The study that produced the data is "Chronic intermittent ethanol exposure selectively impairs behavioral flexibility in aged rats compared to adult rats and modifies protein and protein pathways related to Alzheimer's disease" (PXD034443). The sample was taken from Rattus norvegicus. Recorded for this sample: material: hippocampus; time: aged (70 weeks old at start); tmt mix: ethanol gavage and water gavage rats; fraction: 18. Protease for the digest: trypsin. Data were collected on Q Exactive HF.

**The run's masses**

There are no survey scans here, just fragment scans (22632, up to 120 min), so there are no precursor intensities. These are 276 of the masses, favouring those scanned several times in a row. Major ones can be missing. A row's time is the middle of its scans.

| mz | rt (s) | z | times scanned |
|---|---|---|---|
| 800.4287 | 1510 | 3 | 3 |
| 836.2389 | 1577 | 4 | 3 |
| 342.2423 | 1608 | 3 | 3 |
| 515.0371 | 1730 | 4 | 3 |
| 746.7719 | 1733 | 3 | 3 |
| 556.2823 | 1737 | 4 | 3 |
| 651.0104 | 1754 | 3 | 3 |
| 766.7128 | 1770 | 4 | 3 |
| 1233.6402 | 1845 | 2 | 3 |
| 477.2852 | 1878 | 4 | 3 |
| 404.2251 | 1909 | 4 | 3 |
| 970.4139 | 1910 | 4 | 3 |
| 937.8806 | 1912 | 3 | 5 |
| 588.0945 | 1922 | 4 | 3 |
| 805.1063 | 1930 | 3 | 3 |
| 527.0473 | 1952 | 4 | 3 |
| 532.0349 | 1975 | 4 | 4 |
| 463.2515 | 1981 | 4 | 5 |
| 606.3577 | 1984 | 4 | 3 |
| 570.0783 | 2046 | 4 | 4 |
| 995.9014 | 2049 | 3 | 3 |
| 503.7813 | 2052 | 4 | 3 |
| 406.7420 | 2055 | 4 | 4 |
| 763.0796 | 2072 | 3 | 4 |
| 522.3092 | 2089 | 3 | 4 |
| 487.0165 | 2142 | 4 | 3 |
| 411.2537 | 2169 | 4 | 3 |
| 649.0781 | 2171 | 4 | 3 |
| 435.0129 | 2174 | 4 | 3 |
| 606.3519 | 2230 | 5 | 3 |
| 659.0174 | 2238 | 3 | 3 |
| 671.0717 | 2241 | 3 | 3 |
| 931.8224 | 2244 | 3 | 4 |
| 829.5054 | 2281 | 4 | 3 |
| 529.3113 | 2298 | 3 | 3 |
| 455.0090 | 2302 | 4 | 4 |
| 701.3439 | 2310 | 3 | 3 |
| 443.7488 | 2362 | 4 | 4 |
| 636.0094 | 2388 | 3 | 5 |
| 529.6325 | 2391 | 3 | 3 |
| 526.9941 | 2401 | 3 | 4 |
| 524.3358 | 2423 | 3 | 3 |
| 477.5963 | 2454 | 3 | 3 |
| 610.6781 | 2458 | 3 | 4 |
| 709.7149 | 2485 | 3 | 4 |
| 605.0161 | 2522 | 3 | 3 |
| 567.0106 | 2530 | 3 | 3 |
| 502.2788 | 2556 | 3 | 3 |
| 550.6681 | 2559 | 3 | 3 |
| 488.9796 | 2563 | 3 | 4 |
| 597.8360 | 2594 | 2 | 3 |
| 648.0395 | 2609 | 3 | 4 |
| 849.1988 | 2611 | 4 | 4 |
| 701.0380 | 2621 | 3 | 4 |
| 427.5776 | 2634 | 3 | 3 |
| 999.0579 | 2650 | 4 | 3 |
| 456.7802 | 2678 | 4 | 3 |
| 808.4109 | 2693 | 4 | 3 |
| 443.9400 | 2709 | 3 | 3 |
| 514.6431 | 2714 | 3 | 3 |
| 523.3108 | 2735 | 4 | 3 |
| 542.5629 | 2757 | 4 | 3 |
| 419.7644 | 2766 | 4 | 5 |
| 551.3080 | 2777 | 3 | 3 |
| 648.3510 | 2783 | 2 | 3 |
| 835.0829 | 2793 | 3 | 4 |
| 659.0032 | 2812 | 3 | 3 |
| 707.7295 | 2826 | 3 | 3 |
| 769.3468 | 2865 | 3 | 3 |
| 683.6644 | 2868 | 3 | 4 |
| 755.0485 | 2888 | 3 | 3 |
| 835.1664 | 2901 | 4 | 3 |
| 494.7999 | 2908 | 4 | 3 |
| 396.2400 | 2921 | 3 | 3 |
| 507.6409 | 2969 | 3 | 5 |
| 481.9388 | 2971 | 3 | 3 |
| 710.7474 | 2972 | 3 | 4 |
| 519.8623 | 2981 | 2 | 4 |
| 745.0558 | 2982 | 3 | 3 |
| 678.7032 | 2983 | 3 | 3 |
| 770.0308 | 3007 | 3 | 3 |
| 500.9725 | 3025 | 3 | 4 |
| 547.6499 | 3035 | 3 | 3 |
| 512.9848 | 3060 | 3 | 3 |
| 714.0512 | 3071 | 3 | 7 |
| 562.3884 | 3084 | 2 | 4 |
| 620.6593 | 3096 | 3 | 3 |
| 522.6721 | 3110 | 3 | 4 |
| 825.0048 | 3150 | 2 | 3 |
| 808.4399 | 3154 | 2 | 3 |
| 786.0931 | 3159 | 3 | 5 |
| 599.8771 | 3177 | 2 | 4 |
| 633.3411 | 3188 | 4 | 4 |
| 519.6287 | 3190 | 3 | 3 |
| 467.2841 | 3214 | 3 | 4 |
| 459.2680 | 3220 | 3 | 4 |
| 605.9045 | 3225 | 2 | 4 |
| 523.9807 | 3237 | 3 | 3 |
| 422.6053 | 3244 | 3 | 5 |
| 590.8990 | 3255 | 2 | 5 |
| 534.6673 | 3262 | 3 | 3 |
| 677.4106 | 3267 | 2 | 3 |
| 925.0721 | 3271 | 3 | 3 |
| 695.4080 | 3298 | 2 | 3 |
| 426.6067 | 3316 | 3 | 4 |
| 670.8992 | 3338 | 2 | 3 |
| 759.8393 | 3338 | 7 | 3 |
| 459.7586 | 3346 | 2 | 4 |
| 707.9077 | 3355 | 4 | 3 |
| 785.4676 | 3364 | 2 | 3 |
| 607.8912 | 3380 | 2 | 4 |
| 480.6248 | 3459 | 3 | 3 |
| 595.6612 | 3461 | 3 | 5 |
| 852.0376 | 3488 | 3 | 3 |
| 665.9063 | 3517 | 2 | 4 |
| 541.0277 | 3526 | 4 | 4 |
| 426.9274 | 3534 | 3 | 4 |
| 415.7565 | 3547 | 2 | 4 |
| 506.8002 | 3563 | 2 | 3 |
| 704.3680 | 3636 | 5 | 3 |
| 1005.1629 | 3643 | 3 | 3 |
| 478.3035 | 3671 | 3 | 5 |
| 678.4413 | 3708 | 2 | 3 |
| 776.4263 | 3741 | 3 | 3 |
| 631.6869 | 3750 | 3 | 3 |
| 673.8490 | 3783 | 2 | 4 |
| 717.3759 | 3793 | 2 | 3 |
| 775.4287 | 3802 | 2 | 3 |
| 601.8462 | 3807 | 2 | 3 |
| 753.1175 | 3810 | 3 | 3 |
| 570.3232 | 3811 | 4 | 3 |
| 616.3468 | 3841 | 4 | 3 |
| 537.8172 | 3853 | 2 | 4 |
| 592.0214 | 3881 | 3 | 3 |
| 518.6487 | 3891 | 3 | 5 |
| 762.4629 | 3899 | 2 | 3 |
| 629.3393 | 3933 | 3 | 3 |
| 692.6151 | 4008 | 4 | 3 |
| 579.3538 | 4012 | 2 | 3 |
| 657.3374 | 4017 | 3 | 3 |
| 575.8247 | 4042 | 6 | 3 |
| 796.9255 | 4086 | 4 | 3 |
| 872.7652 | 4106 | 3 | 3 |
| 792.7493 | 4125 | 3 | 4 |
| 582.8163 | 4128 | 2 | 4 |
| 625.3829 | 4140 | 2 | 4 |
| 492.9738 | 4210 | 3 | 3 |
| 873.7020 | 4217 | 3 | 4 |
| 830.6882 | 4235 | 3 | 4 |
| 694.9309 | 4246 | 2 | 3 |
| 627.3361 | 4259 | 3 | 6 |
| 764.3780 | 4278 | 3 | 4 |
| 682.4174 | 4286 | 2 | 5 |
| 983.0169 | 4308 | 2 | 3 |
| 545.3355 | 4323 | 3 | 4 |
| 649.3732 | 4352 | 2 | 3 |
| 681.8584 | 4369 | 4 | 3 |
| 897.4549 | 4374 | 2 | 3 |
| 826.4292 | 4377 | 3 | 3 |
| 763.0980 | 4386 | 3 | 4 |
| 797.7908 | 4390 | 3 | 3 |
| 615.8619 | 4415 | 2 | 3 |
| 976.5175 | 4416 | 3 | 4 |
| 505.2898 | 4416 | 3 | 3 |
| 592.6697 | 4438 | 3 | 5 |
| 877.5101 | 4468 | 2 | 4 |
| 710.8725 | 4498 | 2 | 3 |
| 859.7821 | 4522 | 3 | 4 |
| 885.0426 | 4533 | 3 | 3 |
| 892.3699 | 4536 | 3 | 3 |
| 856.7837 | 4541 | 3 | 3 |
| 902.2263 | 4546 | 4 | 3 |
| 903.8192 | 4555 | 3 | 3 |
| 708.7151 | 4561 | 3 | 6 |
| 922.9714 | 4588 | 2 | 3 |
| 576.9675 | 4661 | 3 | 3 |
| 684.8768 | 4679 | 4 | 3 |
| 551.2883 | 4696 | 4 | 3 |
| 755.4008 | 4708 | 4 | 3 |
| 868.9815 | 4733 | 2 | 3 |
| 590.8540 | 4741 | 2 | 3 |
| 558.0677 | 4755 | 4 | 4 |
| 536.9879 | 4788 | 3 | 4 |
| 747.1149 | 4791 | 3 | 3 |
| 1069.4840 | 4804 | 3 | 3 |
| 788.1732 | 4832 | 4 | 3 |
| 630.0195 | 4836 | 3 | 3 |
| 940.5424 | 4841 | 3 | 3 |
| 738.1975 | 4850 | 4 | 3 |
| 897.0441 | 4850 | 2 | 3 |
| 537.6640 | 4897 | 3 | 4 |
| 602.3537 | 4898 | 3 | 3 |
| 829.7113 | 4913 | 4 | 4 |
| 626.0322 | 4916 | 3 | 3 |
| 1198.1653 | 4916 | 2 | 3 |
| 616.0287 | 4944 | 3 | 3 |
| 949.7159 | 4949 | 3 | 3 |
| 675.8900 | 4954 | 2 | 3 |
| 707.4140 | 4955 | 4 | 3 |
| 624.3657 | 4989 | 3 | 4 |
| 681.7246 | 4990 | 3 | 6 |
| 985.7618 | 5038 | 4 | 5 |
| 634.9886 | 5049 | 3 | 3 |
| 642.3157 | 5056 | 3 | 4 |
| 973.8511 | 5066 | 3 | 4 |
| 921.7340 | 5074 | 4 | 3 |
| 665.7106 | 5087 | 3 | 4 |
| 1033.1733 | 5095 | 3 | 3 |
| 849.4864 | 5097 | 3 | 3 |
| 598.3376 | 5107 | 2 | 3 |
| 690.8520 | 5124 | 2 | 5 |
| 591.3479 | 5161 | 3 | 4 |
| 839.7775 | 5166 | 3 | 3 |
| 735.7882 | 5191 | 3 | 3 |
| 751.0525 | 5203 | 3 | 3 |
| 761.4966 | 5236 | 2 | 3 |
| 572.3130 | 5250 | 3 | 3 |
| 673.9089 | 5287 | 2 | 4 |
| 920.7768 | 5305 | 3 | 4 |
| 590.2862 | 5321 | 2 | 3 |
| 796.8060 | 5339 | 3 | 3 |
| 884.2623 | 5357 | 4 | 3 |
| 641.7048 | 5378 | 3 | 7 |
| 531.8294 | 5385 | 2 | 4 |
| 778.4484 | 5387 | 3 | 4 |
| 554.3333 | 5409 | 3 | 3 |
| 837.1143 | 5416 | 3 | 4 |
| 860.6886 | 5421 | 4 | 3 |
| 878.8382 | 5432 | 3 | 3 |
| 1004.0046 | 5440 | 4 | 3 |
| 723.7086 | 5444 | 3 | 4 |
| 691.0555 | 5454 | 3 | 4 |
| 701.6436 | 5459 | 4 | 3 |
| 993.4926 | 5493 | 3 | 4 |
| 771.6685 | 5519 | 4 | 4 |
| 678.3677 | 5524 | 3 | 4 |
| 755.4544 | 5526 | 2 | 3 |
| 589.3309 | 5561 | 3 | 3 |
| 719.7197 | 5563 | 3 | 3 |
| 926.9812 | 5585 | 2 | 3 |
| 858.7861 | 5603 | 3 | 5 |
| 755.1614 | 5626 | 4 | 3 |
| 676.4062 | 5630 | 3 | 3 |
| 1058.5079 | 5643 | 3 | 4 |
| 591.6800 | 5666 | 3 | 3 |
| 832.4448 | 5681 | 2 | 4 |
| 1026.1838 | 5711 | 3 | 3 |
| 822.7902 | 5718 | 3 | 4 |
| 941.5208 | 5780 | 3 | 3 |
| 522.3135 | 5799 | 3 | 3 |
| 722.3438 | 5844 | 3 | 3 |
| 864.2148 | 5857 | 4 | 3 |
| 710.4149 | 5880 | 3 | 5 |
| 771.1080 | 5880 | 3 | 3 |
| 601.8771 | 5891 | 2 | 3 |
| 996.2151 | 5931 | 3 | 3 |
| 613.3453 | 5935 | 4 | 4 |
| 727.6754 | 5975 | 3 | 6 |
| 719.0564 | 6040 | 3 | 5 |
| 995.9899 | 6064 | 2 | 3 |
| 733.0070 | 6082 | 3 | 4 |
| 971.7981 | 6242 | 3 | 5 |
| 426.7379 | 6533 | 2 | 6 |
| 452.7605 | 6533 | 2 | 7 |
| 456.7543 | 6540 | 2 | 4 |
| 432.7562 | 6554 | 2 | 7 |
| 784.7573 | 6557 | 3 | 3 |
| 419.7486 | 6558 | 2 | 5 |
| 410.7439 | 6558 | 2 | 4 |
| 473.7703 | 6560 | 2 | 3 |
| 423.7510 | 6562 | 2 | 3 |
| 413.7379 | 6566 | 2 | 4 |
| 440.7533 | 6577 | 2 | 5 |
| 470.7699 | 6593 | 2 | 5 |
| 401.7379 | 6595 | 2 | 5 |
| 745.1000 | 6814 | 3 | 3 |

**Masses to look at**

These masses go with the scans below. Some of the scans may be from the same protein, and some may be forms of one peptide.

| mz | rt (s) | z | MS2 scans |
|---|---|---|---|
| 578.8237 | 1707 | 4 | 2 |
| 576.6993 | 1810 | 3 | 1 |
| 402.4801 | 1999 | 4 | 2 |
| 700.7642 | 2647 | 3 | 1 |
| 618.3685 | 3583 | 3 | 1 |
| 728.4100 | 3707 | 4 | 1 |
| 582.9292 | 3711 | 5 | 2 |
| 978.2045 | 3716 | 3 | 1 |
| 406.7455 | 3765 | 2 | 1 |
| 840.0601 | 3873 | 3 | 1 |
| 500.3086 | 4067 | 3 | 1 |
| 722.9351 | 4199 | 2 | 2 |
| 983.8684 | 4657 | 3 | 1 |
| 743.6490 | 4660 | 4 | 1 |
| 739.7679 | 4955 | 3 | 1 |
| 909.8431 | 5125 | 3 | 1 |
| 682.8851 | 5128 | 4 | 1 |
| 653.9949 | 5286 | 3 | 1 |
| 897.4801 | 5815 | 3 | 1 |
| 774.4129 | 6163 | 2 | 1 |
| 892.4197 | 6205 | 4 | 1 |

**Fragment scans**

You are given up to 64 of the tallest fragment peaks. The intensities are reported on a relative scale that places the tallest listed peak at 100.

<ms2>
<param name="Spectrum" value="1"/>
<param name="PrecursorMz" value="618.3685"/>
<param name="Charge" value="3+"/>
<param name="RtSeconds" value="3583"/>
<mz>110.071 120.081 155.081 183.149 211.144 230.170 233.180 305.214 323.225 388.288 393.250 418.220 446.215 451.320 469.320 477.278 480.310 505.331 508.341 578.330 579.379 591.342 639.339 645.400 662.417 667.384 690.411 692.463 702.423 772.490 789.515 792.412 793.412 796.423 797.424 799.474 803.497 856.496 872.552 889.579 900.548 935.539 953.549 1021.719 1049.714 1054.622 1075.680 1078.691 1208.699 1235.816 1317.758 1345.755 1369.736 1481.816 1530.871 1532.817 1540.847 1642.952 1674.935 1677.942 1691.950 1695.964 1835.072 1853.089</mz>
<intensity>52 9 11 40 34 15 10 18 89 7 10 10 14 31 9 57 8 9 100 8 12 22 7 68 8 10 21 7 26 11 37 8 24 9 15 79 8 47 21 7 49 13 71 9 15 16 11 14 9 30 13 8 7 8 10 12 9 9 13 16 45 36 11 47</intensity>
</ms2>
Sequence: [TMTpro]-PLVTGQPGPGHGK[TMTpro]
Chance of being right: 99%
Runners-up: -
Source protein: Phosphatidylinositol 4-phosphate 5-kinase type-1 gamma (Pip5k1c, Q5I6B8)
Interpreted peaks:
  110.071 imm. H
  155.081 internal-PG
  305.214 cleaved tag
  446.215 internal-PGPGH
  451.320 y_1
  477.278 y_7++
  508.341 y_2
  645.400 y_3
  702.423 y_4
  772.490 b_5
  799.474 y_5
  856.496 y_6
  872.552 a_6
  900.548 b_6
  953.549 y_7
  1054.622 b_8
  1208.699 b_10
  1317.758 a_11
  1345.755 b_11
  1853.089 precursor

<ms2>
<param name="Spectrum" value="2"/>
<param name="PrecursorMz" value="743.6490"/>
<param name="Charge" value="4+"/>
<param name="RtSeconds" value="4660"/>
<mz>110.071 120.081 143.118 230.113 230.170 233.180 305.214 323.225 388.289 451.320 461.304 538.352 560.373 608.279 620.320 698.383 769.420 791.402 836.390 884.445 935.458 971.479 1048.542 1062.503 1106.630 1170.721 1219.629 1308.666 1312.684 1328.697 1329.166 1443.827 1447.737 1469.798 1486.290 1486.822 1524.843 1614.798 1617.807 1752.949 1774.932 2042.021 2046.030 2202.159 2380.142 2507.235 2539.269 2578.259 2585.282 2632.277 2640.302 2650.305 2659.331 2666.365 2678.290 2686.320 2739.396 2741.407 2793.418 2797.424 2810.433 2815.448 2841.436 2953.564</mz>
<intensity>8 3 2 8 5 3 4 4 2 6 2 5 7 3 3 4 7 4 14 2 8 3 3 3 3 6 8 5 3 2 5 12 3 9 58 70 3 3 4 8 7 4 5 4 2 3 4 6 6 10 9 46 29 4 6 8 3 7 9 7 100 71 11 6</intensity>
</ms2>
Sequence: [TMTpro]-GEEITK[TMTpro]EEIDILSDAC[Carbamidomethyl]SK[TMTpro] plus a sodium ion in place of a proton (+21.982 Da), site not determined
Chance of being right: 40%
Runners-up: -
Source protein: Mitochondrial proton/calcium exchanger protein (Letm1, Q5XIN6), if the peptide is right
Interpreted peaks:
  305.214 cleaved tag
  451.320 y_1
  538.352 y_2
  620.320 b_3
  698.383 y_3
  769.420 y_4
  884.445 y_5
  971.479 y_6
  1447.737 y_10
  1486.290 precursor++
  1524.843 b_8
  1774.932 b_10

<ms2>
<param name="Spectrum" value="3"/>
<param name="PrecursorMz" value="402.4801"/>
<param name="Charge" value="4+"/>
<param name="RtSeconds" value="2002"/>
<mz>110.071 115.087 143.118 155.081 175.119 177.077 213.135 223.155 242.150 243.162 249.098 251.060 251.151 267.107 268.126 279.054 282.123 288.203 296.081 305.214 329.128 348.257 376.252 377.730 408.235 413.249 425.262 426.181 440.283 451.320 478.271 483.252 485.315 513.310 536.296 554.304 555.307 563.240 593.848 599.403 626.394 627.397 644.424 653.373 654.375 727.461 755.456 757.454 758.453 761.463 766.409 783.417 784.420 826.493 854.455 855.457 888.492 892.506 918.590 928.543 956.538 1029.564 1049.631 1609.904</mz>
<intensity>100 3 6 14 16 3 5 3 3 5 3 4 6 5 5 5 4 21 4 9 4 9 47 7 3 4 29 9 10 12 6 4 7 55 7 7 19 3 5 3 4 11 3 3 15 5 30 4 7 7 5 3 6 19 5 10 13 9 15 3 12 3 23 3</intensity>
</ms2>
Sequence: [TMTpro]-AHLQAEVEHLR
Chance of being right: 99%
Runners-up: -
Source protein: Signal-induced proliferation-associated 1-like protein 1 (Sipa1l1, O35412)
Interpreted peaks:
  110.071 imm. H
  175.119 y_1
  213.135 y_3++
  223.155 internal-HL-CO
  242.150 internal-LQ
  249.098 internal-EH-H2O
  251.151 internal-HL
  267.107 internal-EH
  288.203 y_2
  305.214 cleaved tag
  348.257 a_1
  376.252 b_1
  377.730 b_4++
  408.235 y_3-NH3
  413.249 b_5++
  425.262 y_3
  478.271 b_10+++
  485.315 a_2
  513.310 b_2
  536.296 y_4-H2O
  554.304 y_4
  626.394 b_3
  653.373 y_5

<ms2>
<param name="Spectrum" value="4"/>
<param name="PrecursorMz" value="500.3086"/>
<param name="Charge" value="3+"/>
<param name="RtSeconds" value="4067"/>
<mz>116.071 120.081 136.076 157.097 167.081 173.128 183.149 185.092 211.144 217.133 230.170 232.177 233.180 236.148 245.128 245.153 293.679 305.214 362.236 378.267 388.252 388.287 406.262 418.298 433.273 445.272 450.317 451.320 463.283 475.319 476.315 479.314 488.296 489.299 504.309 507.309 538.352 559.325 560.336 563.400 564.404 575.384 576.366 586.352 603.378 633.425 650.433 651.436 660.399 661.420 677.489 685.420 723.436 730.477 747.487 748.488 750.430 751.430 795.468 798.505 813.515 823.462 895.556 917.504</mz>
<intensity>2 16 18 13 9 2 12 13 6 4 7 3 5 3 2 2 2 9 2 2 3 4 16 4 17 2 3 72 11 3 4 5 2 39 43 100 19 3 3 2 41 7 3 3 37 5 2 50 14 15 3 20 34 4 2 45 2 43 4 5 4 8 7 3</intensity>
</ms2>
Sequence: [TMTpro]-TTPFPSLK[TMTpro]
Chance of being right: 99%
Runners-up: -
Source protein: MAP kinase-activating death domain protein (Madd, O08873)
Interpreted peaks:
  120.081 imm. F
  157.097 internal-PS-CO
  167.081 internal-PS-H2O
  185.092 internal-PS
  217.133 internal-PF-CO
  245.128 internal-PF
  305.214 cleaved tag
  378.267 a_1
  406.262 b_1
  451.320 y_1
  479.314 a_2
  488.296 y_6-NH3++
  489.299 b_2-H2O
  507.309 b_2
  564.404 y_2
  576.366 a_3
  586.352 b_3-H2O
  633.425 y_3-H2O
  651.436 y_3
  723.436 a_4
  730.477 y_4-H2O
  748.488 y_4
  751.430 b_4
  895.556 y_5
  917.504 b_6-H2O
Apparently also in the isolation window: [TMTpro]-IGQGYLIK[TMTpro] (3+, m/z 500.65): b_2 475.319, b_3 603.378, b_4 660.399, y_3 677.489, b_5 823.462

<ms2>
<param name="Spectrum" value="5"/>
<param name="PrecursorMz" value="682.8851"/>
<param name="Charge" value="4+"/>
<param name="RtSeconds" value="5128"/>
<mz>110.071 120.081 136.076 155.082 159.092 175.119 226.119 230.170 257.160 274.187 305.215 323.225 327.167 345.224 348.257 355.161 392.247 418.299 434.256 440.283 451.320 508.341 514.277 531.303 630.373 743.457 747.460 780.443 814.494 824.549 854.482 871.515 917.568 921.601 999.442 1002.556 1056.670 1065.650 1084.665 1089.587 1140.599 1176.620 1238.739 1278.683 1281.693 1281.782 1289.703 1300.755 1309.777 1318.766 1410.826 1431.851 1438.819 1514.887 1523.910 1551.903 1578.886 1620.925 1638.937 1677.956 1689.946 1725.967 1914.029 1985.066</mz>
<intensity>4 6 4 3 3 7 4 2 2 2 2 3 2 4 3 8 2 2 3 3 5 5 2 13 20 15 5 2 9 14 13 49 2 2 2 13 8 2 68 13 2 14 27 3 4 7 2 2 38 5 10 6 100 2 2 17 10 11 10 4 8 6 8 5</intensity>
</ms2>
Sequence: [TMTpro]-SK[TMTpro]PYPGAELSSMGAIVWAVR via the M+1 peak
Chance of being right: 99%
Runners-up: -
Source protein: Signal-induced proliferation-associated 1-like protein 1 (Sipa1l1, O35412)
Interpreted peaks:
  136.076 imm. Y
  155.082 internal-PG
  159.092 imm. W
  175.119 y_1
  226.119 internal-PGA
  257.160 y_2-NH3
  274.187 y_2
  305.215 cleaved tag
  345.224 y_3
  355.161 internal-PGAE
  392.247 b_1
  514.277 y_4-NH3
  531.303 y_4
  630.373 y_5
  743.457 y_6
  814.494 y_7
  824.549 b_2
  854.482 y_8-NH3
  871.515 y_8
  921.601 b_3
  1002.556 y_9
  1056.670 a_4
  1084.665 b_4
  1089.587 y_10
  1176.620 y_11
  1238.739 b_6
  1281.782 a_7
  1289.703 y_12
  1309.777 b_7
  1410.826 a_8
  1438.819 b_8
  1523.910 a_9
  1551.903 b_9
  1620.925 b_10-H2O
  1638.937 b_10
  1725.967 b_11
  1914.029 b_13
  1985.066 b_14

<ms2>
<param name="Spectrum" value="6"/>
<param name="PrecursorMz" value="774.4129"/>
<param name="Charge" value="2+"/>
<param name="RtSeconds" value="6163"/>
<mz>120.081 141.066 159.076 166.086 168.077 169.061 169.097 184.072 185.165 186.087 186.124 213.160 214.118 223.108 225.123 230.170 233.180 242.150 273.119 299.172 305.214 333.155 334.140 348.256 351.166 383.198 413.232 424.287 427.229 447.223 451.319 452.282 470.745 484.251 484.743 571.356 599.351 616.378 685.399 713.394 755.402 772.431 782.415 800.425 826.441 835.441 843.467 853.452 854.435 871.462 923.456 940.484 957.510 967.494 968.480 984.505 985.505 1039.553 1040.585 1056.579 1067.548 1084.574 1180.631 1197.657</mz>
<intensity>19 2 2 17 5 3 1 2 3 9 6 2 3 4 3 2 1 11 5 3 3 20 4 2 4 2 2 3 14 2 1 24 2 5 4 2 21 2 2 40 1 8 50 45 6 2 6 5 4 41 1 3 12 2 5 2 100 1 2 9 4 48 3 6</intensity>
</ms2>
Sequence: [TMTpro]-FFNSANVLQGF
Chance of being right: 99%
Runners-up: -
Source protein: MAP kinase-activating death domain protein (Madd, O08873)
Interpreted peaks:
  120.081 imm. F
  141.066 internal-SA-H2O
  159.076 internal-SA
  166.086 y_1
  185.165 internal-VL-CO
  186.087 internal-AN
  186.124 internal-NV-CO
  213.160 internal-VL
  214.118 internal-NV
  223.108 y_2
  242.150 internal-LQ
  273.119 internal-NSA
  299.172 internal-LQG
  305.214 cleaved tag
  333.155 y_3-H2O
  334.140 y_3-NH3
  351.166 y_3
  424.287 a_1
  447.223 y_4-NH3
  452.282 b_1
  571.356 a_2
  599.351 b_2
  685.399 a_3
  713.394 b_3
  772.431 a_4
  782.415 b_4-H2O
  800.425 b_4
  843.467 a_5
  853.452 b_5-H2O
  854.435 b_5-NH3
  871.462 b_5
  957.510 a_6
  967.494 b_6-H2O
  968.480 b_6-NH3
  985.505 b_6
  1056.579 a_7
  1067.548 b_7-NH3
  1084.574 b_7
  1180.631 b_8-NH3
  1197.657 b_8

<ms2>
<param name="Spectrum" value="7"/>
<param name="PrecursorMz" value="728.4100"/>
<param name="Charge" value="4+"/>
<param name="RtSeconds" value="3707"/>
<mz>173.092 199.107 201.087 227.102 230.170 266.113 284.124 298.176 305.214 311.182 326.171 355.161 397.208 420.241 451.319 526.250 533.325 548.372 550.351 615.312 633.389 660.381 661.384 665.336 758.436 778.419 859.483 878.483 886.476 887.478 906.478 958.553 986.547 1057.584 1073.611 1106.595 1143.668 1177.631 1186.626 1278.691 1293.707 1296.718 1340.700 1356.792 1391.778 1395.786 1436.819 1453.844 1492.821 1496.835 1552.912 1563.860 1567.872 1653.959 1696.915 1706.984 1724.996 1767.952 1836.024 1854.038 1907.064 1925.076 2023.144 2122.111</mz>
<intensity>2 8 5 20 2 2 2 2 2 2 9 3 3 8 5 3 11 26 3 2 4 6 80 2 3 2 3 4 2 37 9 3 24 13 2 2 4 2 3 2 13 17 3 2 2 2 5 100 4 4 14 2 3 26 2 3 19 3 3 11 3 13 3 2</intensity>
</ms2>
Sequence: [TMTpro]-DIQPEVAEATVPGRPGAELQPK[TMTpro]
Chance of being right: 99%
Runners-up: -
Source protein: Mitochondrial proton/calcium exchanger protein (Letm1, Q5XIN6)
Interpreted peaks:
  173.092 internal-AT
  199.107 internal-PE-CO
  201.087 internal-AE
  227.102 internal-PE
  298.176 internal-TVP
  305.214 cleaved tag
  311.182 internal-PGR
  326.171 internal-PEV
  355.161 internal-QPE
  397.208 internal-PEVA
  420.241 b_1
  451.319 y_1
  526.250 internal-PEVAE
  533.325 b_2
  548.372 y_2
  633.389 a_3
  661.384 b_3
  758.436 b_4
  859.483 a_5
  887.478 b_5
  958.553 a_6
  986.547 b_6
  1057.584 b_7
  1143.668 y_8
  1186.626 b_8
  1340.700 b_10-H2O
  1356.792 y_10
  1436.819 y_11-NH3
  1453.844 y_11
  1552.912 y_12
  1653.959 y_13
  1706.984 y_14-H2O
  1724.996 y_14
  1767.952 b_14
  1836.024 y_15-H2O
  1854.038 y_15
  1907.064 y_16-H2O
  1925.076 y_16
  2122.111 b_18

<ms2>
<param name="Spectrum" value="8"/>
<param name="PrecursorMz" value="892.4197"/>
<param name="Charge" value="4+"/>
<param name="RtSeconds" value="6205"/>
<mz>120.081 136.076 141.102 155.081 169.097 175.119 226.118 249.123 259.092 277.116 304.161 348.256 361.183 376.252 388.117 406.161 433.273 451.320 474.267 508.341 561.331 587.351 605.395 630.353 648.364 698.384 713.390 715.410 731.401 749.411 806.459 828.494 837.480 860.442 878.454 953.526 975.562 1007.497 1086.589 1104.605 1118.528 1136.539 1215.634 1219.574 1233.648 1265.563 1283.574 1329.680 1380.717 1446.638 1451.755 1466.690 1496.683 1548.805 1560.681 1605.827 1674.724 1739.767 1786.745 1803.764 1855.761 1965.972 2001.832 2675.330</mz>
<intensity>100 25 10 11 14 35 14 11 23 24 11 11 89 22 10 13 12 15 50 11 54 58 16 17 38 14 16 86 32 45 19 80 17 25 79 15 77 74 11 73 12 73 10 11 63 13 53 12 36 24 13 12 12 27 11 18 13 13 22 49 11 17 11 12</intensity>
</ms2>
Sequence: [TMTpro]-AGQSTEEEM[Oxidation]YNNESAGPAFEEFLQLLGER
Chance of being right: 99%
Runners-up: -
Source protein: Signal-induced proliferation-associated 1-like protein 1 (Sipa1l1, O35412)
Interpreted peaks:
  120.081 imm. F
  136.076 imm. Y
  141.102 internal-PA-CO
  155.081 internal-GP
  169.097 internal-PA
  175.119 y_1
  226.118 internal-AGP
  249.123 internal-FE-CO
  259.092 internal-EE
  277.116 internal-FE
  304.161 y_2
  348.256 a_1
  361.183 y_3
  376.252 b_1
  406.161 internal-FEE
  433.273 b_2
  474.267 y_4
  561.331 b_3
  587.351 y_5
  630.353 b_4-H2O
  648.364 b_4
  698.384 y_6-NH3
  715.410 y_6
  731.401 b_5-H2O
  749.411 b_5
  828.494 y_7
  860.442 b_6-H2O
  878.454 b_6
  975.562 y_8
  1007.497 b_7
  1086.589 y_9-H2O
  1104.605 y_9
  1118.528 b_8-H2O
  1136.539 b_8
  1215.634 y_10-H2O
  1219.574 b_9-CH4SO
  1233.648 y_10
  1265.563 b_9-H2O
  1283.574 b_9
  1380.717 y_11
  1446.638 b_10
  1451.755 y_12
  1496.683 b_11-CH4SO
  1548.805 y_13
  1560.681 b_11
  1605.827 y_14
  1674.724 b_12
  1739.767 b_13-CH4SO
  1786.745 b_13-NH3
  1803.764 b_13
  2001.832 b_16-NH3

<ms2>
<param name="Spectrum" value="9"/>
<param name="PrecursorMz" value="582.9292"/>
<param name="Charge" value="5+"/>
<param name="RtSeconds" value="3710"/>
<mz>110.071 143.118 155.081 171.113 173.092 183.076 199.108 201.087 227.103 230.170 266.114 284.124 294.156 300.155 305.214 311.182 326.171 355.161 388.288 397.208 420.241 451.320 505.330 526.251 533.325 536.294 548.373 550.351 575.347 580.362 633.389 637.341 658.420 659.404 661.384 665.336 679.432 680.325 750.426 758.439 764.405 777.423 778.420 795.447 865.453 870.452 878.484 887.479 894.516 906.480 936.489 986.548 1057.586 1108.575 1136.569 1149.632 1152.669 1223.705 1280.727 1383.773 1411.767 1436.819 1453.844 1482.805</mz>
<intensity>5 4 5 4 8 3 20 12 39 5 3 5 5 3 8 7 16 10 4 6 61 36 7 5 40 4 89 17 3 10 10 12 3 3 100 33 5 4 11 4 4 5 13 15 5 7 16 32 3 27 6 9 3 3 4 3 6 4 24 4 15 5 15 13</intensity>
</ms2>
The same neutral mass as scan 7, in a different charge state and at about the same time. Recurring here: that scan's b_3, b_4, b_5, b_6, b_7, y_1, y_2 and y_11.
Sequence: [TMTpro]-DIQPEVAEATVPGRPGAELQPK[TMTpro]
Chance of being right: 90%
Runners-up: -
Source protein: Mitochondrial proton/calcium exchanger protein (Letm1, Q5XIN6)
Interpreted peaks:
  143.118 internal-VA-CO
  155.081 internal-PG
  171.113 internal-VA
  173.092 internal-AT
  183.076 internal-AE-H2O
  199.108 internal-PE-CO
  201.087 internal-AE
  227.103 internal-PE
  300.155 internal-EVA
  305.214 cleaved tag
  311.182 internal-PGR
  326.171 internal-PEV
  355.161 internal-QPE
  397.208 internal-PEVA
  420.241 b_1
  451.320 y_1
  505.330 a_2
  526.251 internal-PEVAE
  533.325 b_2
  536.294 internal-PGRPGA
  548.373 y_2
  633.389 a_3
  658.420 y_3-H2O
  659.404 y_3-NH3
  661.384 b_3
  758.439 b_4
  870.452 b_5-NH3
  887.479 b_5
  986.548 b_6
  1057.586 b_7
  1436.819 y_11-NH3
  1453.844 y_11

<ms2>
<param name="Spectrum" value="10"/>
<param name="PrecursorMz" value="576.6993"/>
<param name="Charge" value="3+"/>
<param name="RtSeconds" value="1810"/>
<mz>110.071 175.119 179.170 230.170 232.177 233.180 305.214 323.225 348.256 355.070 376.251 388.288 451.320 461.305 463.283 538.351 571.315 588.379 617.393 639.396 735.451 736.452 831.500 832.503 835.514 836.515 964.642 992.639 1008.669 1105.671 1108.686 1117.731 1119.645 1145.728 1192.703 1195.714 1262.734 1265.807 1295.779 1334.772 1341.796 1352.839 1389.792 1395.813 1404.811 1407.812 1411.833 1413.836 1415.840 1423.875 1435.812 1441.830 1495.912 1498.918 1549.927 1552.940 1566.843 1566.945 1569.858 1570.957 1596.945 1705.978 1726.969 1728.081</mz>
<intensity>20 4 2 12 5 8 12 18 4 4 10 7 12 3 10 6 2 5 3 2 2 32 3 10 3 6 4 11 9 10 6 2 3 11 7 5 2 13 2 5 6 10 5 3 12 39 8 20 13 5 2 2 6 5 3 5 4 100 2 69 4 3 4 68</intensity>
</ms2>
Sequence: [TMTpro]-ASPK[TMTpro]PTSK[TMTpro]
Chance of being right: 99%
Runners-up: -
Source protein: Signal-induced proliferation-associated 1-like protein 1 (Sipa1l1, O35412)
Interpreted peaks:
  305.214 cleaved tag
  348.256 a_1
  376.251 b_1
  451.320 y_1
  463.283 b_2
  538.351 y_2
  639.396 y_3
  736.452 y_4
  964.642 a_4
  992.639 b_4
  1265.807 y_6
  1352.839 y_7
  1728.081 precursor

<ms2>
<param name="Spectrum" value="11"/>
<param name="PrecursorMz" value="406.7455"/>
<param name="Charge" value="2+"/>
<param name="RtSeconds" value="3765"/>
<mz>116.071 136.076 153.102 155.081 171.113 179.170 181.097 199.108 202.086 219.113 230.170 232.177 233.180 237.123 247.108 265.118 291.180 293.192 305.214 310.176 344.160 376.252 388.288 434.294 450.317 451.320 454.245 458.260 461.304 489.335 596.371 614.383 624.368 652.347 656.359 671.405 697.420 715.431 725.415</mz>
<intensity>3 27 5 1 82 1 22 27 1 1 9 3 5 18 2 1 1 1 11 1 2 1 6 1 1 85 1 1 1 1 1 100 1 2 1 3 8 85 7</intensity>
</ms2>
Sequence: unidentified

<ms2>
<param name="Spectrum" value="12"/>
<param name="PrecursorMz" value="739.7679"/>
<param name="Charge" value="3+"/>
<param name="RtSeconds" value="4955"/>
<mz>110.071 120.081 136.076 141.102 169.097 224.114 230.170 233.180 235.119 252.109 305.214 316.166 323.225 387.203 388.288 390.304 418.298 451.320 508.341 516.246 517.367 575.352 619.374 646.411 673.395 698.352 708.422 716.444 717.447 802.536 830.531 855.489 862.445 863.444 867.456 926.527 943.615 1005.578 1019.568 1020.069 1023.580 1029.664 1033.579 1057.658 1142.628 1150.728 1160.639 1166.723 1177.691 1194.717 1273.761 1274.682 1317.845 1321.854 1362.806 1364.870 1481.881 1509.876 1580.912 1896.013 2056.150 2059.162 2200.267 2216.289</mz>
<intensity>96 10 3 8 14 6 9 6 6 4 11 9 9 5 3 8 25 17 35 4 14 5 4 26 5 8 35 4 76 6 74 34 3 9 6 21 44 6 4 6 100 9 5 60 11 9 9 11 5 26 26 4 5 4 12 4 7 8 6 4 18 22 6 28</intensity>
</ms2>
Sequence: [TMTpro]-IVEAILNHPAFAEGK[TMTpro]
Chance of being right: 99%
Runners-up: -
Source protein: Transient receptor potential Ca2+ channel 6A (Trpc6, Q99N78)
Interpreted peaks:
  110.071 imm. H
  120.081 imm. F
  141.102 internal-PA-CO
  169.097 internal-PA
  224.114 internal-NH-CO
  235.119 internal-HP
  252.109 internal-NH
  305.214 cleaved tag
  316.166 internal-PAF
  387.203 internal-PAFA
  390.304 a_1
  418.298 b_1
  451.320 y_1
  508.341 y_2
  516.246 internal-PAFAE
  517.367 b_2
  619.374 y_3-H2O
  646.411 b_3
  673.395 b_10-NH3++
  708.422 y_4
  717.447 b_4
  802.536 a_5
  830.531 b_5
  855.489 y_5
  926.527 y_6
  943.615 b_6
  1005.578 y_7-H2O
  1023.580 y_7
  1029.664 a_7
  1057.658 b_7
  1142.628 y_8-H2O
  1160.639 y_8
  1166.723 a_8
  1177.691 b_8-NH3
  1194.717 b_8
  1273.761 b_9-H2O
  1274.682 y_9
  1362.806 b_10
  1481.881 a_11
  1509.876 b_11
  1580.912 b_12

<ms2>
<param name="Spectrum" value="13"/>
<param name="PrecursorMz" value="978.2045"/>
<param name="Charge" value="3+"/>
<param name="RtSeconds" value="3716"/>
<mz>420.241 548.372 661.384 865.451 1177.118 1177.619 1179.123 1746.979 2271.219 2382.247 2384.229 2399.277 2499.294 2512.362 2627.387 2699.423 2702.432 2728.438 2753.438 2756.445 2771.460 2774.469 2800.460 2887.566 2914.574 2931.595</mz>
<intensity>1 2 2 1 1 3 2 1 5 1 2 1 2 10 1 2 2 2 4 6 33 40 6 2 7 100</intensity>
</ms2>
Sequence: [TMTpro]-DIQPEVAEATVPGRPGAELQPK[TMTpro] with a sodium ion in place of a proton (+21.982 Da); the site is not settled
Chance of being right: 40%
Runners-up: -
Source protein: Mitochondrial proton/calcium exchanger protein (Letm1, Q5XIN6), if the peptide is right
Interpreted peaks:
  420.241 b_1
  548.372 y_2
  661.384 b_3
  1746.979 y_14
  2382.247 y_20-H2O

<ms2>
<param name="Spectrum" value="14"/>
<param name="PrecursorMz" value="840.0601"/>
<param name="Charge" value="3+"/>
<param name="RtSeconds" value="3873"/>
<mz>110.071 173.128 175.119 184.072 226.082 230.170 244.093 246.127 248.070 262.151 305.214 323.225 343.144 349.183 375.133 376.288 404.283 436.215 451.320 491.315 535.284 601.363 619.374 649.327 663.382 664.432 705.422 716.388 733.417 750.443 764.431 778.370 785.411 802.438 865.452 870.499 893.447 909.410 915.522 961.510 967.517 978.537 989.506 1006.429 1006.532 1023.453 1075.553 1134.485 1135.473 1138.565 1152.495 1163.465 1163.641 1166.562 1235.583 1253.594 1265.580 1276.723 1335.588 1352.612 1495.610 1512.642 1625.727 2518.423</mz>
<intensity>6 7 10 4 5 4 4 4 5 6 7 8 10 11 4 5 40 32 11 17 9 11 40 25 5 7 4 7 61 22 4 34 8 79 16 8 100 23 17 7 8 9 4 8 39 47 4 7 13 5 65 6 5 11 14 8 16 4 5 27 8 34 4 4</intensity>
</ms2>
Sequence: [TMTpro]-VSQNC[Carbamidomethyl]IC[Carbamidomethyl]SIENMENVSSSR
Chance of being right: 99%
Runners-up: -
Source protein: RUN domain-containing protein 3B (Rundc3b, Q3B7K9)
Interpreted peaks:
  175.119 y_1
  226.082 internal-EN-H2O
  244.093 internal-EN
  248.070 internal-C[Carbamidomethyl]S
  262.151 y_2
  305.214 cleaved tag
  349.183 y_3
  375.133 internal-ENM
  376.288 a_1
  404.283 b_1
  436.215 y_4
  491.315 b_2
  535.284 y_5
  601.363 b_3-H2O
  619.374 b_3
  649.327 y_6
  705.422 a_4
  716.388 b_4-NH3
  733.417 b_4
  778.370 y_7
  865.452 a_5
  893.447 b_5
  909.410 y_8
  978.537 a_6
  989.506 b_6-NH3
  1006.429 y_9-NH3
  1006.532 b_6
  1023.453 y_9
  1134.485 y_10-H2O
  1135.473 y_10-NH3
  1138.565 a_7
  1152.495 y_10
  1166.562 b_7
  1235.583 b_8-H2O
  1253.594 b_8
  1265.580 y_11
  1335.588 y_12-NH3
  1352.612 y_12
  1495.610 y_13-NH3
  1512.642 y_13
  1625.727 y_14

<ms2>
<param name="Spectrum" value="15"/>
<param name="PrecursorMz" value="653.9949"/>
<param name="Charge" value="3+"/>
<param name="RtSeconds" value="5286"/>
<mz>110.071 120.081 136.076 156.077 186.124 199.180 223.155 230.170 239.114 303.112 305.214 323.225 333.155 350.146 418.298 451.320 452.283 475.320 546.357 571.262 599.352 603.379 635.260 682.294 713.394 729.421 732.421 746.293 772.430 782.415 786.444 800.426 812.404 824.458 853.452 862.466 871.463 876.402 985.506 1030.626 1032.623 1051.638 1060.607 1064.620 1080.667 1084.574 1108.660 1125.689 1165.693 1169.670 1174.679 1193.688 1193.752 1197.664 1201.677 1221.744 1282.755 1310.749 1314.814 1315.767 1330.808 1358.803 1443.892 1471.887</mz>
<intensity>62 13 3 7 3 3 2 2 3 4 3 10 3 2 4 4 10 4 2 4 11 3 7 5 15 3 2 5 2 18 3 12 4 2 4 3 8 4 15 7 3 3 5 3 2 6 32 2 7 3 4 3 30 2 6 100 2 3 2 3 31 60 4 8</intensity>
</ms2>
Compared with scan 6, this peptide measures about 412.15 Da heavier. Recurring here: that scan's b_1, b_2, b_3, b_4, b_5, b_6, b_7 and b_8. Moved by the same mass: that scan's y_2 to 635.260 (y_5 here).
Sequence: [TMTpro]-FFNSANVLQGFQM[Oxidation]H
Chance of being right: 99%
Runners-up: -
Source protein: MAP kinase-activating death domain protein (Madd, O08873)
Interpreted peaks:
  110.071 imm. H
  120.081 imm. F
  156.077 y_1
  239.114 y_2-CH4SO
  303.112 y_2
  305.214 cleaved tag
  333.155 internal-QGF
  452.283 b_1
  571.262 y_5-CH4SO
  599.352 b_2
  635.260 y_5
  713.394 b_3
  746.293 y_6-NH3
  772.430 a_4
  782.415 b_4-H2O
  800.426 b_4
  812.404 y_7-CH4SO
  853.452 b_5-H2O
  871.463 b_5
  876.402 y_7
  985.506 b_6
  1084.574 b_7
  1169.670 a_8
  1197.664 b_8

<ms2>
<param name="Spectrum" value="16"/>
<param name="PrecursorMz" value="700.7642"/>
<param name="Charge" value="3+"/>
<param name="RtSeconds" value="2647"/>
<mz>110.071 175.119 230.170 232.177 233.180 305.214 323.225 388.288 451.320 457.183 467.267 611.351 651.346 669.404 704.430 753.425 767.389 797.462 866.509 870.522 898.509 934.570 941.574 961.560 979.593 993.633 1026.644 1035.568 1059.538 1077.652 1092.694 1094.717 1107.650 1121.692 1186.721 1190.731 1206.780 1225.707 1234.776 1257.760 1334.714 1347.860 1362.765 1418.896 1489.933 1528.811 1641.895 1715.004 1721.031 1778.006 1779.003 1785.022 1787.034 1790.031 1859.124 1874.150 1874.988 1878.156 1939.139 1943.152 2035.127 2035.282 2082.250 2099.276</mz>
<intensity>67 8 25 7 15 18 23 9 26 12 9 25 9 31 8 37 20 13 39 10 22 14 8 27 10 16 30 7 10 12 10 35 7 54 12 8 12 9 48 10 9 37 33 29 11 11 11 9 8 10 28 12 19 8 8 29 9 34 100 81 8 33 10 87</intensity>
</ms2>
Sequence: [TMTpro]-K[TMTpro]QQQLLAAC[Carbamidomethyl]K[TMTpro]
Chance of being right: 99%
Runners-up: -
Source protein: Arf-GAP with GTPase, ANK repeat and PH domain-containing protein 2 (Agap2, Q8CGU4)
Interpreted peaks:
  305.214 cleaved tag
  451.320 y_1
  611.351 y_2
  753.425 y_4
  866.509 y_5
  979.593 y_6
  993.633 b_3
  1107.650 y_7
  1121.692 b_4
  1206.780 a_5
  1234.776 b_5
  1347.860 b_6
  1418.896 b_7
  1489.933 b_8
Apparently also in the isolation window: [TMTpro]-FEGEPTTHTQPGVQLR (3+, m/z 701.04): y_1 175.119, y_6 669.404, b_4 767.389, y_7 797.462, y_8 898.509, y_9 1035.568, y_12 1334.714

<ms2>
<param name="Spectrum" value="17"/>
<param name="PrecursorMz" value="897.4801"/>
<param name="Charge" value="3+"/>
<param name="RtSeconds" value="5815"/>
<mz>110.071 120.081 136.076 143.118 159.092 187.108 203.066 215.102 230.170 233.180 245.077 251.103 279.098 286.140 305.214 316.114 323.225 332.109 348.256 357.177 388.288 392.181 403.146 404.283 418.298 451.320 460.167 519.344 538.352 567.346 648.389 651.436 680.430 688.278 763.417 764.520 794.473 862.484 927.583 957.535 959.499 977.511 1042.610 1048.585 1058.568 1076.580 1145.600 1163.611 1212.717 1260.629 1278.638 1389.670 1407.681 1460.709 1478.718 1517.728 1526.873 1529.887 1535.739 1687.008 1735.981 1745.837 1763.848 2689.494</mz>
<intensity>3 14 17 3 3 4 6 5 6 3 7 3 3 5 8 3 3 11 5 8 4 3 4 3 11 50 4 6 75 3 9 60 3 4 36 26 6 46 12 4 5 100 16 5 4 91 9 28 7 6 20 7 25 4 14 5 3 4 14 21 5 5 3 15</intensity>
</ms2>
Sequence: [TMTpro]-LTEDVDVSDEAGLDYLLSK[TMTpro]
Chance of being right: 99%
Runners-up: -
Source protein: Synemin (Synm, G3V9G5)
Interpreted peaks:
  136.076 imm. Y
  187.108 internal-VS
  203.066 internal-SD
  215.102 internal-DV
  245.077 internal-ED
  251.103 internal-DY-CO
  279.098 internal-DY
  286.140 internal-GLD
  305.214 cleaved tag
  316.114 internal-DEA
  332.109 internal-SDE
  357.177 internal-AGLD
  392.181 internal-LDY
  403.146 internal-SDEA
  418.298 b_1
  451.320 y_1
  519.344 b_2
  538.352 y_2
  648.389 b_3
  651.436 y_3
  763.417 b_4
  764.520 y_4
  862.484 b_5
  927.583 y_5
  959.499 b_6-H2O
  977.511 b_6
  1042.610 y_6
  1048.585 a_7
  1058.568 b_7-H2O
  1076.580 b_7
  1145.600 b_8-H2O
  1163.611 b_8
  1212.717 y_8
  1260.629 b_9-H2O
  1278.638 b_9
  1389.670 b_10-H2O
  1407.681 b_10
  1460.709 b_11-H2O
  1478.718 b_11
  1517.728 b_12-H2O
  1535.739 b_12
  1745.837 b_14-H2O
  1763.848 b_14

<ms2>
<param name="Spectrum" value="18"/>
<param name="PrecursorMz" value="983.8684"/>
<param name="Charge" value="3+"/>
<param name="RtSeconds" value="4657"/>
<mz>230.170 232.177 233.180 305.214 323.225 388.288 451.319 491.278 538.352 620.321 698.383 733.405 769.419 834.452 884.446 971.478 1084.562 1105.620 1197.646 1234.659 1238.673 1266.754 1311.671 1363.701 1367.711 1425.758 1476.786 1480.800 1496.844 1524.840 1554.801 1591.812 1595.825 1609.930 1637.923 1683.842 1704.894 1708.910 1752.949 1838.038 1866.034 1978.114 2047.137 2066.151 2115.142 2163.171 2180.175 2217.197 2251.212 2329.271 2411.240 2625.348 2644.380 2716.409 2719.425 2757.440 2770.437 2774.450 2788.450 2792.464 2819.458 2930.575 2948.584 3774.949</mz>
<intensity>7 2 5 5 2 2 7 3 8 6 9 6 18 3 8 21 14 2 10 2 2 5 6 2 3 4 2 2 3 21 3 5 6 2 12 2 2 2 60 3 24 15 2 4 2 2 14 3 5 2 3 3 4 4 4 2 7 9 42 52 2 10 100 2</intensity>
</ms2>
Sequence: [TMTpro]-GEEITK[TMTpro]EEIDILSDAC[Carbamidomethyl]SK[TMTpro]
Chance of being right: 99%
Runners-up: -
Source protein: Mitochondrial proton/calcium exchanger protein (Letm1, Q5XIN6)
Interpreted peaks:
  305.214 cleaved tag
  451.319 y_1
  491.278 b_2
  538.352 y_2
  620.321 b_3
  698.383 y_3
  733.405 b_4
  769.419 y_4
  834.452 b_5
  884.446 y_5
  971.478 y_6
  1084.562 y_7
  1197.646 y_8
  1266.754 b_6
  1425.758 y_10
  1496.844 a_8
  1524.840 b_8
  1554.801 y_11
  1609.930 a_9
  1637.923 b_9
  1683.842 y_12
  1752.949 b_10
  1838.038 a_11
  1866.034 b_11
  2066.151 b_13
  2163.171 b_14-H2O
  2217.197 y_14

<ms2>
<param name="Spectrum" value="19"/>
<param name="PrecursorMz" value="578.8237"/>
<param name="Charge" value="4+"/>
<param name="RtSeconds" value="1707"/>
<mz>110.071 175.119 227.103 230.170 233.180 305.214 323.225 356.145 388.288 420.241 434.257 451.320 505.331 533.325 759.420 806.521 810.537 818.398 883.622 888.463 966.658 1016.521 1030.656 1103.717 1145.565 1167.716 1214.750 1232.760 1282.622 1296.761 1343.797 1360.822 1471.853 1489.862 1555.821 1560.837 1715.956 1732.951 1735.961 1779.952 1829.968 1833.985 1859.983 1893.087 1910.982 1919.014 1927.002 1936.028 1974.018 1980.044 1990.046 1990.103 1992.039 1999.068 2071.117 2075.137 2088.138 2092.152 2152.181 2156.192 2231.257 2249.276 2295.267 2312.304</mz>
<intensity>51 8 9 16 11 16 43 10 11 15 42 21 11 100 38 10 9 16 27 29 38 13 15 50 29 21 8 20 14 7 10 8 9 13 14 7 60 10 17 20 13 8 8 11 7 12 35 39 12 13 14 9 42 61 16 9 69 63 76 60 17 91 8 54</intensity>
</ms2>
Sequence: [TMTpro]-EVPEEQEHM[Oxidation]K[TMTpro]K[TMTpro]
Chance of being right: 99%
Runners-up: -
Source protein: 1-acylglycerol-3-phosphate O-acyltransferase 5 (Agpat5, A0ABK0M2Y8)
Interpreted peaks:
  110.071 imm. H
  305.214 cleaved tag
  356.145 internal-PEE
  434.257 b_1
  451.320 y_1
  505.331 a_2
  533.325 b_2
  759.420 b_4
  883.622 y_2
  888.463 b_5
  966.658 y_3-CH4SO
  1016.521 b_6
  1030.656 y_3
  1103.717 y_4-CH4SO
  1145.565 b_7
  1167.716 y_4
  1232.760 y_5-CH4SO
  1282.622 b_8
  1296.761 y_5
  1360.822 y_6-CH4SO
  1489.862 y_7-CH4SO
  1715.956 y_9-CH4SO
  1779.952 y_9

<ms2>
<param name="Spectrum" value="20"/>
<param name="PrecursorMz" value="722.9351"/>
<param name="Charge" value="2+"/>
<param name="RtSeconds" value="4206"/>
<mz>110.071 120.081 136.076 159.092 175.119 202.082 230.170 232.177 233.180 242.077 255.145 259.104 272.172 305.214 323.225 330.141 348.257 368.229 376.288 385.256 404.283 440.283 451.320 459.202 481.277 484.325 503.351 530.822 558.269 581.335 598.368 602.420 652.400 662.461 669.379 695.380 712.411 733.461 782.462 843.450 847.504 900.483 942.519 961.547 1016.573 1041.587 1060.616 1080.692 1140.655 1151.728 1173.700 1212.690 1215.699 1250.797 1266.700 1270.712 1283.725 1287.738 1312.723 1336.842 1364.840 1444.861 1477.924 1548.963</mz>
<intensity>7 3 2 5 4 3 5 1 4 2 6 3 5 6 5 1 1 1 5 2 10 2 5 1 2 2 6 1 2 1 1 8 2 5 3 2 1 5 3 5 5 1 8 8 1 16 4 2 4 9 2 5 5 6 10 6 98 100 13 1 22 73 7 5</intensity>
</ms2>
Sequence: [TMTpro]-VVVMNNVLPR
Chance of being right: 99%
Runners-up: -
Source protein: Phosphatidylinositol 4-phosphate 5-kinase type-1 gamma (Pip5k1c, Q5I6B8)
Interpreted peaks:
  175.119 y_1
  255.145 y_2-NH3
  272.172 y_2
  305.214 cleaved tag
  368.229 y_3-NH3
  376.288 a_1
  385.256 y_3
  404.283 b_1
  484.325 y_4
  503.351 b_2
  581.335 y_5-NH3
  598.368 y_5
  602.420 b_3
  695.380 y_6-NH3
  712.411 y_6
  733.461 b_4
  843.450 y_7
  847.504 b_5
  942.519 y_8
  961.547 b_6
  1041.587 y_9
  1060.616 b_7
  1173.700 b_8
  1444.861 precursor

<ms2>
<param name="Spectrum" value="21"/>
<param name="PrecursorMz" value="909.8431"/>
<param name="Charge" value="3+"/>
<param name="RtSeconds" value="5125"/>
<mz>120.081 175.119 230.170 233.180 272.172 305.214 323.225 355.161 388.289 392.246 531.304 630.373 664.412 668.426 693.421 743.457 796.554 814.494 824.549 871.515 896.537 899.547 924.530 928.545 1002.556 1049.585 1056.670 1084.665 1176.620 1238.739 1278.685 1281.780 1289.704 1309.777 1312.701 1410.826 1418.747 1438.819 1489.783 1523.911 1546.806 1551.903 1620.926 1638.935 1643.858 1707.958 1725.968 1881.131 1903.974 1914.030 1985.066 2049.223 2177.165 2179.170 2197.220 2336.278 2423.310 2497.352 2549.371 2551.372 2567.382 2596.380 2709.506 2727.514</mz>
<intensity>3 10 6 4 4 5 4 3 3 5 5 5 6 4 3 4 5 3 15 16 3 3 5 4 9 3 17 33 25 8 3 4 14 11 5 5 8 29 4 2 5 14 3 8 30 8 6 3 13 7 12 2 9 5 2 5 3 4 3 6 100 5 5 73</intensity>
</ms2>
Sequence: [TMTpro]-SK[TMTpro]PYPGAELSSMGAIVWAVR
Chance of being right: 99%
Runners-up: -
Source protein: Signal-induced proliferation-associated 1-like protein 1 (Sipa1l1, O35412)
Interpreted peaks:
  175.119 y_1
  305.214 cleaved tag
  355.161 internal-PGAE
  392.246 b_1
  531.304 y_4
  630.373 y_5
  693.421 internal-K[TMTpro]PY
  743.457 y_6
  796.554 a_2
  814.494 y_7
  824.549 b_2
  871.515 y_8
  1002.556 y_9
  1049.585 b_15++
  1056.670 a_4
  1084.665 b_4
  1176.620 y_11
  1238.739 b_6
  1281.780 a_7
  1289.704 y_12
  1309.777 b_7
  1410.826 a_8
  1418.747 y_13
  1438.819 b_8
  1489.783 y_14
  1523.911 a_9
  1546.806 y_15
  1551.903 b_9
  1620.926 b_10-H2O
  1638.935 b_10
  1643.858 y_16
  1707.958 b_11-H2O
  1725.968 b_11
  1903.974 y_18
  1914.030 b_13
  1985.066 b_14
  2197.220 b_16
  2336.278 y_19
  2727.514 precursor

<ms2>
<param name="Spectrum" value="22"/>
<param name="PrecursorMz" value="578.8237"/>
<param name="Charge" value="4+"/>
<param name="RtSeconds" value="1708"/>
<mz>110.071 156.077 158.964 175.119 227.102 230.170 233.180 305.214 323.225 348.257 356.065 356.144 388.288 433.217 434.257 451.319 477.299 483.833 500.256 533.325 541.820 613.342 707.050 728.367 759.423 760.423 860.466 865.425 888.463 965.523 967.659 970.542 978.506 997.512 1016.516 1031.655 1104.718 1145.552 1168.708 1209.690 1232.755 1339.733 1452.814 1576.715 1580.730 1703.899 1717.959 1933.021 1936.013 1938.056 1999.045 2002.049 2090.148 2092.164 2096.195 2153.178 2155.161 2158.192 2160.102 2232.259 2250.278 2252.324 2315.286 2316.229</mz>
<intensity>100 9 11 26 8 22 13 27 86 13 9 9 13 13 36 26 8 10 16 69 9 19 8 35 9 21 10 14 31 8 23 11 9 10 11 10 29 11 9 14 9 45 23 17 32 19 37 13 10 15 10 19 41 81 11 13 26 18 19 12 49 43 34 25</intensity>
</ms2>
Same precursor as scan 19 and at about the same time. The peaks in common include that scan's b_1, b_2, b_4, b_5, b_6 and y_1.
Sequence: [TMTpro]-EVPEEQEHM[Oxidation]K[TMTpro]K[TMTpro]
Chance of being right: 99%
Runners-up: -
Source protein: 1-acylglycerol-3-phosphate O-acyltransferase 5 (Agpat5, A0ABK0M2Y8)
Interpreted peaks:
  110.071 imm. H
  305.214 cleaved tag
  356.144 internal-PEE
  434.257 b_1
  451.319 y_1
  533.325 b_2
  759.423 b_4
  860.466 a_5
  888.463 b_5
  1016.516 b_6
  1232.755 y_5-CH4SO

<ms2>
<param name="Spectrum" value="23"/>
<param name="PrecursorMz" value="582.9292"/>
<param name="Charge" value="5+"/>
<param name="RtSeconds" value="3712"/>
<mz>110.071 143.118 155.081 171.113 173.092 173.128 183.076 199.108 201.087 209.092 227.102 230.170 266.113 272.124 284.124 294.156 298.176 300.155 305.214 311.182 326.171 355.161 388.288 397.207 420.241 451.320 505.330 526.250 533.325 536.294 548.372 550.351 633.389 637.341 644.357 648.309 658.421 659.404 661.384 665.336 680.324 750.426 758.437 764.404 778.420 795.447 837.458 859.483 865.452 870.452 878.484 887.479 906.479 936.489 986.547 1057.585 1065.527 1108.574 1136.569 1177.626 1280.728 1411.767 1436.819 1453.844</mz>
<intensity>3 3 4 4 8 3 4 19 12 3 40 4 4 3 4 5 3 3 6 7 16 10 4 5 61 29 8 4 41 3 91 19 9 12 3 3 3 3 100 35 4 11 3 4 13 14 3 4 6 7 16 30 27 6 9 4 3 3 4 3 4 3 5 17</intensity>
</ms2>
The same precursor as scan 9 and at about the same time. The peaks in common include that scan's b_3, b_4, b_5, b_6, b_7, y_1, y_2 and y_11.
Sequence: [TMTpro]-DIQPEVAEATVPGRPGAELQPK[TMTpro]
Chance of being right: 90%
Runners-up: -
Source protein: Mitochondrial proton/calcium exchanger protein (Letm1, Q5XIN6)
Interpreted peaks:
  143.118 internal-VA-CO
  155.081 internal-PG
  171.113 internal-VA
  173.092 internal-AT
  183.076 internal-AE-H2O
  199.108 internal-PE-CO
  201.087 internal-AE
  209.092 internal-PE-H2O
  227.102 internal-PE
  272.124 internal-AEA
  298.176 internal-TVP
  300.155 internal-EVA
  305.214 cleaved tag
  311.182 internal-PGR
  326.171 internal-PEV
  355.161 internal-QPE
  397.207 internal-PEVA
  420.241 b_1
  451.320 y_1
  505.330 a_2
  526.250 internal-PEVAE
  533.325 b_2
  536.294 internal-PGRPGA
  548.372 y_2
  633.389 a_3
  644.357 b_3-NH3
  658.421 y_3-H2O
  659.404 y_3-NH3
  661.384 b_3
  758.437 b_4
  859.483 a_5
  870.452 b_5-NH3
  887.479 b_5
  986.547 b_6
  1057.585 b_7
  1436.819 y_11-NH3
  1453.844 y_11

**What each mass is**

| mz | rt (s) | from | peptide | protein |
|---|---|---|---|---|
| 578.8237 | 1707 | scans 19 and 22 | [TMTpro]-EVPEEQEHM[Oxidation]K[TMTpro]K[TMTpro] | Agpat5 |
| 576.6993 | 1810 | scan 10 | [TMTpro]-ASPK[TMTpro]PTSK[TMTpro] | Sipa1l1 |
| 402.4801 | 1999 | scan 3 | [TMTpro]-AHLQAEVEHLR | Sipa1l1 |
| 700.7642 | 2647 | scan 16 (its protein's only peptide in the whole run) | [TMTpro]-K[TMTpro]QQQLLAAC[Carbamidomethyl]K[TMTpro] | Agap2 (rests on one peptide) |
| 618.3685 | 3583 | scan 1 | [TMTpro]-PLVTGQPGPGHGK[TMTpro] | Pip5k1c |
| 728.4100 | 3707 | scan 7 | [TMTpro]-DIQPEVAEATVPGRPGAELQPK[TMTpro] | Letm1 |
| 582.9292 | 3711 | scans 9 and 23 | [TMTpro]-DIQPEVAEATVPGRPGAELQPK[TMTpro] | Letm1 |
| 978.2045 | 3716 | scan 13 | [TMTpro]-DIQPEVAEATVPGRPGAELQPK[TMTpro] with a sodium ion in place of a proton (+21.982 Da) (unlocalised) (only a guess) | Letm1, if the peptide is right |
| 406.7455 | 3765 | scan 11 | unknown | - |
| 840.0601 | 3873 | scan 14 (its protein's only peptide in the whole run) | [TMTpro]-VSQNC[Carbamidomethyl]IC[Carbamidomethyl]SIENMENVSSSR | Rundc3b (rests on one peptide) |
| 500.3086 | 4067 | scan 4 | [TMTpro]-TTPFPSLK[TMTpro] | Madd |
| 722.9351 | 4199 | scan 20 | [TMTpro]-VVVMNNVLPR | Pip5k1c |
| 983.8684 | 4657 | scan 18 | [TMTpro]-GEEITK[TMTpro]EEIDILSDAC[Carbamidomethyl]SK[TMTpro] | Letm1 |
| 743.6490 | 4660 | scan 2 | [TMTpro]-GEEITK[TMTpro]EEIDILSDAC[Carbamidomethyl]SK[TMTpro] and a sodium ion in place of a proton (+21.982 Da), position not fixed by the fragments (only a guess) | Letm1, if the peptide is right |
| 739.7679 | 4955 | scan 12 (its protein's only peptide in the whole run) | [TMTpro]-IVEAILNHPAFAEGK[TMTpro] | Trpc6 (rests on one peptide) |
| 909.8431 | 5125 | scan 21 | [TMTpro]-SK[TMTpro]PYPGAELSSMGAIVWAVR | Sipa1l1 |
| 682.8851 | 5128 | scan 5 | [TMTpro]-SK[TMTpro]PYPGAELSSMGAIVWAVR via the M+1 peak | Sipa1l1 |
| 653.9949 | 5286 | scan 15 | [TMTpro]-FFNSANVLQGFQM[Oxidation]H | Madd |
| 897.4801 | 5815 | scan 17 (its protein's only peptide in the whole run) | [TMTpro]-LTEDVDVSDEAGLDYLLSK[TMTpro] | Synm (rests on one peptide) |
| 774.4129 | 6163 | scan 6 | [TMTpro]-FFNSANVLQGF | Madd |
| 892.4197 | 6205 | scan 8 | [TMTpro]-AGQSTEEEM[Oxidation]YNNESAGPAFEEFLQLLGER | Sipa1l1 |

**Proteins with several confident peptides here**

- Scans 1 and 20: 2 peptides of Phosphatidylinositol 4-phosphate 5-kinase type-1 gamma (Pip5k1c, Q5I6B8). These scans cover residues 44-56 and 235-244 of its 688 residues.
- Scans 3, 5, 8, 10 and 21: 4 peptides of Signal-induced proliferation-associated 1-like protein 1 (Sipa1l1, O35412). These scans cover residues 659-687, 884-903, 1545-1552 and 1781-1791 of its 1822 residues.
- Scans 4, 6 and 15: 3 peptides of MAP kinase-activating death domain protein (Madd, O08873). These scans cover residues 495-508 and 876-883 of its 1602 residues.
- Scans 7, 9, 18 and 23: 2 peptides of Mitochondrial proton/calcium exchanger protein (Letm1, Q5XIN6). These scans cover residues 492-513 and 536-553 of its 739 residues. Scans 2 and 13 may belong here too.